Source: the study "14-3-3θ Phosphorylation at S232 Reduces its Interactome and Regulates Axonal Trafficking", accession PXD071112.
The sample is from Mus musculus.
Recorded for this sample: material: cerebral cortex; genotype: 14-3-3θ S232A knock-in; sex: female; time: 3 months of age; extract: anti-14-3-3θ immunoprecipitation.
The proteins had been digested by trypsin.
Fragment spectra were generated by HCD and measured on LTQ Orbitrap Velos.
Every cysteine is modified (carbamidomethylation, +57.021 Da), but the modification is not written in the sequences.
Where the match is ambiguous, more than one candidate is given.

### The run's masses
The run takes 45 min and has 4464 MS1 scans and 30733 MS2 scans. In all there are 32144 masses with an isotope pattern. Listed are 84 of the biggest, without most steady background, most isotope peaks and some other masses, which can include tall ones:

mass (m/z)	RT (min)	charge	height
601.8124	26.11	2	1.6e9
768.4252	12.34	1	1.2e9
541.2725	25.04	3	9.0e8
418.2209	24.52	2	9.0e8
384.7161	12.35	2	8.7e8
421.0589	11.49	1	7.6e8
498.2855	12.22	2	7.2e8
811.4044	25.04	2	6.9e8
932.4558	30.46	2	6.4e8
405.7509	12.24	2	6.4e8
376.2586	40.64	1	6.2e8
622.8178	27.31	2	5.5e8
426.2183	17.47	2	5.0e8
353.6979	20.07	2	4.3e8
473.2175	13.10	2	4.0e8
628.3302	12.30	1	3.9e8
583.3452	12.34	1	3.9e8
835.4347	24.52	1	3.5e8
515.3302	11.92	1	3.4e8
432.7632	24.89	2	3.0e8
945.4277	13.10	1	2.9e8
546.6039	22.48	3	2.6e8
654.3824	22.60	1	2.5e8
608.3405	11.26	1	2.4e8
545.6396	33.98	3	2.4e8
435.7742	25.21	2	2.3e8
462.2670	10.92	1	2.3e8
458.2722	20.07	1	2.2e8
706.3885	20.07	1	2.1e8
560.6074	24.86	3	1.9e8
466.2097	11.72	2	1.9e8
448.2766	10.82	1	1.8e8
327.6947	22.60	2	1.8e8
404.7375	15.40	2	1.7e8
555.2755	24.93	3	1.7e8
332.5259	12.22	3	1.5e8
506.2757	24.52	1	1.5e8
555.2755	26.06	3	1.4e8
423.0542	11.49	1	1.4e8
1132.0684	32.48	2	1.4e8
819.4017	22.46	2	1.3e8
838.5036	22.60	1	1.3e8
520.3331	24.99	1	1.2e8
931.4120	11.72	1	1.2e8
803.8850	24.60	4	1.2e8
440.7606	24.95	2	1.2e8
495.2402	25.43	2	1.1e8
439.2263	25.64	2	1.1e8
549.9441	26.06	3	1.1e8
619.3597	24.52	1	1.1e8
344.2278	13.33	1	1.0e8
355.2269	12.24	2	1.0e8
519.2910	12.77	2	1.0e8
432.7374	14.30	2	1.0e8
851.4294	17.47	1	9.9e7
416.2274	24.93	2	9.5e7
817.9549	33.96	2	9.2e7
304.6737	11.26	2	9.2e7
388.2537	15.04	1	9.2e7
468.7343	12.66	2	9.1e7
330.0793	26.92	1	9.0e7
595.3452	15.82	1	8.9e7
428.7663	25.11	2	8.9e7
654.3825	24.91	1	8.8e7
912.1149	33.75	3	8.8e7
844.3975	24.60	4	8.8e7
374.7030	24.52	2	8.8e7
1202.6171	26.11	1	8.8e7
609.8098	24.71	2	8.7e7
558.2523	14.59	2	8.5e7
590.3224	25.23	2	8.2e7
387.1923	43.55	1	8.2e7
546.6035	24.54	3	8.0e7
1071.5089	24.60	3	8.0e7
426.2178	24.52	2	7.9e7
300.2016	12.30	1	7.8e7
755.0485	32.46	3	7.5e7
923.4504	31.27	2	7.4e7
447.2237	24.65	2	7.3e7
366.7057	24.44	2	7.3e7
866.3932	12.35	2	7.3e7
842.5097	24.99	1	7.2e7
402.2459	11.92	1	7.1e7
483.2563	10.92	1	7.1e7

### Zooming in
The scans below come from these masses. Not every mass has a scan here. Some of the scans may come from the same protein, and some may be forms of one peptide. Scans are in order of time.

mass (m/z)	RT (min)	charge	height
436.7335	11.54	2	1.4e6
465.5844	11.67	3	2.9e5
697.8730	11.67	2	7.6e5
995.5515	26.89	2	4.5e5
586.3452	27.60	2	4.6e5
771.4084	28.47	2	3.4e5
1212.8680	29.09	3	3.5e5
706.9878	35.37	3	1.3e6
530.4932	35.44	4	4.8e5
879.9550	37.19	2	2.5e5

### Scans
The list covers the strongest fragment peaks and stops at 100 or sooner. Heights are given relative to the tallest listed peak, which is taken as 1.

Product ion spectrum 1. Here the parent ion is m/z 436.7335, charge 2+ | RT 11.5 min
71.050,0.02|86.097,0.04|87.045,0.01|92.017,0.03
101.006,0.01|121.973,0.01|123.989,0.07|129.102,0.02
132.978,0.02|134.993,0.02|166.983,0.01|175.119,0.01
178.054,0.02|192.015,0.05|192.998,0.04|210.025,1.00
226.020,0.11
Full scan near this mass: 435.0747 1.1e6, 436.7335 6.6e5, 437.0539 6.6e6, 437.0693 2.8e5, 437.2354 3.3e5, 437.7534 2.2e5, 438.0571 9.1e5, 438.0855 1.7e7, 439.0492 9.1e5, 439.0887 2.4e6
Match: no reliable match

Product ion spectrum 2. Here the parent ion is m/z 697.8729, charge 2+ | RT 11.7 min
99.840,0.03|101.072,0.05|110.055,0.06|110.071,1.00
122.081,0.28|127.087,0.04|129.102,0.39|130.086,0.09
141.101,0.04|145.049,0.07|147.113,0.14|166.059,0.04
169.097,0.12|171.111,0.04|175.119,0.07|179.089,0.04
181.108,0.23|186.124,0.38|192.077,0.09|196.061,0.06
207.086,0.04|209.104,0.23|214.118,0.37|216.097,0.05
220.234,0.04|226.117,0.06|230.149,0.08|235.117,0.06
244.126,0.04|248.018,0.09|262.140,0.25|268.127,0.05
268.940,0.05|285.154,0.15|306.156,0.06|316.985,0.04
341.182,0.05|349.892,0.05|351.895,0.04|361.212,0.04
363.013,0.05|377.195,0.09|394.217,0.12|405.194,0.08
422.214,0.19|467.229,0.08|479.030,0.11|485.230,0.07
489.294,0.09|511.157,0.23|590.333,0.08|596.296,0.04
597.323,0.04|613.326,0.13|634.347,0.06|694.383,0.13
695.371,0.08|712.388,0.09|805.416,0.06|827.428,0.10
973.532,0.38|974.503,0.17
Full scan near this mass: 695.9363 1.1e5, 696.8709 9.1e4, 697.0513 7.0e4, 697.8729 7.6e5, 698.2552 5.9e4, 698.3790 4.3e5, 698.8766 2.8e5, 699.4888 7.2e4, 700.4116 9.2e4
Match: NVAHPATNTKVDK, 0.99
Annotation: 147.113 = y1 +K; 262.140 = y2 +D; 361.212 = y3 +V; 973.532 = y9; 214.118 = b2 +NV; 285.154 = b3 +A; 422.214 = b4 +H; 129.102 = y1-18; 130.086 = y1-17; 244.126 = y2-18; 394.217 = y7-18^2; 268.127 = b3-17; 405.194 = b4-17; 186.124 = a2; 141.101 = PA-28 internal; 169.097 = PA internal; 171.111 = VA internal; 181.108 = AH-28 internal; 209.104 = AH internal; 216.097 = TN internal; 230.149 = TK internal; 235.117 = HP internal; 306.156 = AHP internal; 377.195 = AHPA internal; 613.326 = PATNTK internal; 110.071 = imm H

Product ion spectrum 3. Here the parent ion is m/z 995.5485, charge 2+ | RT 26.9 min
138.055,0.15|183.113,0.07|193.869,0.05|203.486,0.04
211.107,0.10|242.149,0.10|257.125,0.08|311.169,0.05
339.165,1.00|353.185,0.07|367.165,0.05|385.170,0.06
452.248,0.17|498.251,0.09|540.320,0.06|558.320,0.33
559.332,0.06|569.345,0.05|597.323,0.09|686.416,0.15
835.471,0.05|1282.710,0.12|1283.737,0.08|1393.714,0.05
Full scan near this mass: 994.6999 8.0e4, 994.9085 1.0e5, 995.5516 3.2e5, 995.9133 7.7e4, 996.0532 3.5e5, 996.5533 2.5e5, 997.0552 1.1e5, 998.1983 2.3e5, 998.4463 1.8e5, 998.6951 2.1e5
Match: QVQLQQ(-17.03)PGTELVKPGASVK, 0.15; or Q(-17.03)VQLQQPGTELVKPGASVK, 0.15; or QVQ(-17.03)LQQPGTELVKPGASVK, 0.05; or QVQLQ(-17.03)QPGTELVKPGASVK, 0.05
The doubt is over which residue is modified.
Annotation, assuming the first: 558.320 = y6; 686.416 = y7 +K; 540.320 = y6-18; 211.107 = b2-17; 339.165 = b3-17; 452.248 = b4-17; 242.149 = QL internal; 353.185 = LQQ(-17.03) internal; 385.170 = PGTE internal; 597.323 = PGTELV internal

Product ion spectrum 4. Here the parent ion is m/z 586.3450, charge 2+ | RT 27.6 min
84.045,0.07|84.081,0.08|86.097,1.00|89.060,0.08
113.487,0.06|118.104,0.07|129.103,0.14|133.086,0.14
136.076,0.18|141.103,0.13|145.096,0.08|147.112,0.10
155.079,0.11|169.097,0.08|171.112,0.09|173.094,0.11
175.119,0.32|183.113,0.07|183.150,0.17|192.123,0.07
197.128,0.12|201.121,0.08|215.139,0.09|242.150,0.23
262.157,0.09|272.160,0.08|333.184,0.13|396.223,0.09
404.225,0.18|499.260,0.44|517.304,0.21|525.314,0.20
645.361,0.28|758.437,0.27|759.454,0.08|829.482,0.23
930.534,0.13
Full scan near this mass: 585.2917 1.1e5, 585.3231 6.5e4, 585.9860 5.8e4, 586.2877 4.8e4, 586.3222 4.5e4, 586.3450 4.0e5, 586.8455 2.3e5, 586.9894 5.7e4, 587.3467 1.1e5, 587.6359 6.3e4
Match: AGLTALQLAASR, 0.99
Annotation: 175.119 = y1 +R; 333.184 = y3 +AS; 404.225 = y4 +A; 517.304 = y5 +L; 645.361 = y6 +Q; 758.437 = y7 +L; 829.482 = y8 +A; 930.534 = y9 +T; 242.150 = b3 +AGL; 396.223 = b5-18; 171.112 = GL internal; 197.128 = LT-18 internal; 215.139 = LT internal; 272.160 = GLT internal; 84.045 = imm Q-17; 86.097 = imm L/I

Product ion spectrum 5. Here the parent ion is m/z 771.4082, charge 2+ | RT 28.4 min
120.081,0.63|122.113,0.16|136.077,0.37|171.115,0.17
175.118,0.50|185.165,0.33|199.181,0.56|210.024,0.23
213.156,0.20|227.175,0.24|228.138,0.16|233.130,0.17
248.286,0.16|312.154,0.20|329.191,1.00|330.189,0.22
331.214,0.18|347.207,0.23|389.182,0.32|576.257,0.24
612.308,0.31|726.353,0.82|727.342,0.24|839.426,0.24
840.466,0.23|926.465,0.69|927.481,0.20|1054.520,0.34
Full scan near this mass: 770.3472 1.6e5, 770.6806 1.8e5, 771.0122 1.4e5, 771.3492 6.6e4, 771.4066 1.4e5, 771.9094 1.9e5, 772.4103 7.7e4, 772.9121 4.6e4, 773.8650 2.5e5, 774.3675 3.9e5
Match: LLGGFQSLGGPGEPGR, 0.99
Annotation: 175.118 = y1 +R; 329.191 = y3 +PG; 612.308 = y6 +PGE; 726.353 = y8 +GG; 839.426 = y9 +L; 926.465 = y10 +S; 1054.520 = y11 +Q; 227.175 = b2 +LL; 199.181 = a2; 120.081 = imm F

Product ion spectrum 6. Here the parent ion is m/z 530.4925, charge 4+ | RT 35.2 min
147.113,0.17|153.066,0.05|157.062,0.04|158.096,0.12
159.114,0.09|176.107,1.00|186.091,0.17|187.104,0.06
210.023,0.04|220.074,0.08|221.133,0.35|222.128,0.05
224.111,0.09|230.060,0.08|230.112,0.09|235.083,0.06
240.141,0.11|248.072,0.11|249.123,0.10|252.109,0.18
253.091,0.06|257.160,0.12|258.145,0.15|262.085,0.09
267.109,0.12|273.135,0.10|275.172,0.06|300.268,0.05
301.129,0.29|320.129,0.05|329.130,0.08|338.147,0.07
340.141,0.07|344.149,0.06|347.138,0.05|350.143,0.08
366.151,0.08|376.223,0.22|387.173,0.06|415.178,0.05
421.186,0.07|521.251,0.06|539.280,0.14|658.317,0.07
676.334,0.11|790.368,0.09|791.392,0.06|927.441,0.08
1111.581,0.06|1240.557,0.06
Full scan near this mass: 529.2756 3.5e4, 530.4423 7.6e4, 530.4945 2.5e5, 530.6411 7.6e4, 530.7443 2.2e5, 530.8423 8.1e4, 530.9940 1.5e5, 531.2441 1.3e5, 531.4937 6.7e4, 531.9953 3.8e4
Match: FTCSVM(+15.99)HEALHNHYTQK, 0.98
Annotation: 147.113 = y1 +K; 275.172 = y2 +Q; 376.223 = y3 +T; 539.280 = y4 +Y; 676.334 = y5 +H; 927.441 = y7 +HN; 1111.581 = y9 +AL; 249.123 = b2 +FT; 257.160 = y2-18; 258.145 = y2-17

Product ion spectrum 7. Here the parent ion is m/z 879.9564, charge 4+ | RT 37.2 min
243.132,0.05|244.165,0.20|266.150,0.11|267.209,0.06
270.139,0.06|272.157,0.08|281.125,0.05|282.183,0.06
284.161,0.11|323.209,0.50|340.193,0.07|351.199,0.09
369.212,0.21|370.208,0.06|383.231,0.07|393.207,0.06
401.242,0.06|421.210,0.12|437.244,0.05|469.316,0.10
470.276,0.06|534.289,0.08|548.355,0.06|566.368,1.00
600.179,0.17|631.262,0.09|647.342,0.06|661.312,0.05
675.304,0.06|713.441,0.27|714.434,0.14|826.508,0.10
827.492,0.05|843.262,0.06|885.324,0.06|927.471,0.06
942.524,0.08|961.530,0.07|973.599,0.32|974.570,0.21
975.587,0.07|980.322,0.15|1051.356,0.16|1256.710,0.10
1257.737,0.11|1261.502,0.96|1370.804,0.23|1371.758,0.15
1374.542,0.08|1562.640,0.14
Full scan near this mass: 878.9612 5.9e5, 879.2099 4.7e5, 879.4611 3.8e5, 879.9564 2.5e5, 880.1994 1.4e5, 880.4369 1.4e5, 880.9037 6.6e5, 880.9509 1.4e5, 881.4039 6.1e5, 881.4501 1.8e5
Match: KIVPRDCGCKPCICTVPEVSSVFIFPPKPK at M+1, 0.60
Annotation: 244.165 = y2 +PK; 469.316 = y4 +PK; 566.368 = y5 +P; 713.441 = y6 +F; 826.508 = y7 +I; 973.599 = y8 +F; 647.342 = b11-18^2; 323.209 = PPK internal; 421.210 = SSVF internal; 470.276 = FPPK internal

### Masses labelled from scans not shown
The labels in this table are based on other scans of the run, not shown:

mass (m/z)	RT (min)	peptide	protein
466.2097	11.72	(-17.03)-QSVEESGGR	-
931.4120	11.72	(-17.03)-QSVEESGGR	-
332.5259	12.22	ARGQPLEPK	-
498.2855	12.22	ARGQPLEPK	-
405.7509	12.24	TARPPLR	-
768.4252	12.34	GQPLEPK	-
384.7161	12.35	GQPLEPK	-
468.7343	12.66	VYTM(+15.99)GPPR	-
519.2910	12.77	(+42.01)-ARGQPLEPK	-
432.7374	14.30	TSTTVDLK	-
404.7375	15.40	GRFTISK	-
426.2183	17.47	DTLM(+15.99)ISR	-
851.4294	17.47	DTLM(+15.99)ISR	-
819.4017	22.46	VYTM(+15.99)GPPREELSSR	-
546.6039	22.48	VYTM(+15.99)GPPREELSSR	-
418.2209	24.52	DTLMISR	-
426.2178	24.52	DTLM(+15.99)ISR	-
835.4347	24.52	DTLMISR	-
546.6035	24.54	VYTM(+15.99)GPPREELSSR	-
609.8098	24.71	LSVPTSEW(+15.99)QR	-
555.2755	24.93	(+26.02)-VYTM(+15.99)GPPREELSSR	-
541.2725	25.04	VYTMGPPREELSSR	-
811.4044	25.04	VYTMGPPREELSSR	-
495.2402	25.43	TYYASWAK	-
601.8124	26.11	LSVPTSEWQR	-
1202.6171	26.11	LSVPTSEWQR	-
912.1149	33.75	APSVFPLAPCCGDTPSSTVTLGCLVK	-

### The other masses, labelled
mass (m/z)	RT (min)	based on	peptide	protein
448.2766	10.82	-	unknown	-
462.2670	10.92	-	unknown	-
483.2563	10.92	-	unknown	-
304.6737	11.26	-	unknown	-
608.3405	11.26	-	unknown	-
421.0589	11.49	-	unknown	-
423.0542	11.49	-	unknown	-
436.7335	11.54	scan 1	unknown	-
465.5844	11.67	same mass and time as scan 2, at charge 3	NVAHPATNTKVDK	-
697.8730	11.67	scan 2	NVAHPATNTKVDK	-
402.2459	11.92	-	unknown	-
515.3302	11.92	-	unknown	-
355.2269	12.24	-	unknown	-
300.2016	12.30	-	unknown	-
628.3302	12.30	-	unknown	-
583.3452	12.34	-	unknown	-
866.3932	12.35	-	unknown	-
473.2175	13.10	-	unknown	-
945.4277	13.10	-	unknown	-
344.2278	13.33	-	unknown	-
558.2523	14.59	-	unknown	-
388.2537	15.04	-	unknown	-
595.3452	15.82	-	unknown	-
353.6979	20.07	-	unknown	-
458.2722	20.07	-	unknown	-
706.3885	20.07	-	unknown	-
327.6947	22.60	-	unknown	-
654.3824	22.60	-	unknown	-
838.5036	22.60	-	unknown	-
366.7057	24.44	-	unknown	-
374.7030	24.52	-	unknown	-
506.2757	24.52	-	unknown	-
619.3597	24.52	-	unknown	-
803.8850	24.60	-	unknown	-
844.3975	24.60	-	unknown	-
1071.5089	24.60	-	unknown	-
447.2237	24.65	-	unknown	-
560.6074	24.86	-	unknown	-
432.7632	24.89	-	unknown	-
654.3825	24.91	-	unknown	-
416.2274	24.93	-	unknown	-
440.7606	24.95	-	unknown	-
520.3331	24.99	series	likely a PEG-type polymer or detergent, one of a series 44.026 Da apart in neutral mass	-
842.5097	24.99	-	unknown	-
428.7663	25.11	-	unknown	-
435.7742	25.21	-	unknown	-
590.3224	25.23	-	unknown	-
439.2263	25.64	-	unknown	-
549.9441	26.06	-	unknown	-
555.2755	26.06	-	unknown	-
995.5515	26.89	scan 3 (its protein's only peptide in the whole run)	QVQLQQ(-17.03)PGTELVKPGASVK (only a guess)	a variant or close relative of Anti-lox-1 15C4 heavy chain (A0A097PUG1), if the peptide is right (rests on one peptide)
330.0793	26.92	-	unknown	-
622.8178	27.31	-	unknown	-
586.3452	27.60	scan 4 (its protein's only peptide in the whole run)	AGLTALQLAASR	Ankrd63 (rests on one peptide)
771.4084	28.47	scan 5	LLGGFQSLGGPGEPGR	Ankrd34a
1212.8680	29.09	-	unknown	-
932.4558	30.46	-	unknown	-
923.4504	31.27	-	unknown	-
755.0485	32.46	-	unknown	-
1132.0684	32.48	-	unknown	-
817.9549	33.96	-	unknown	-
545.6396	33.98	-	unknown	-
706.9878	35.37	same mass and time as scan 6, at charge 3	FTCSVM(+15.99)HEALHNHYTQK	-
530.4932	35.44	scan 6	FTCSVM(+15.99)HEALHNHYTQK	-
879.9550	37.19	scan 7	KIVPRDCGCKPCICTVPEVSSVFIFPPKPK at M+1 (uncertain)	Ighg1, if the peptide is right
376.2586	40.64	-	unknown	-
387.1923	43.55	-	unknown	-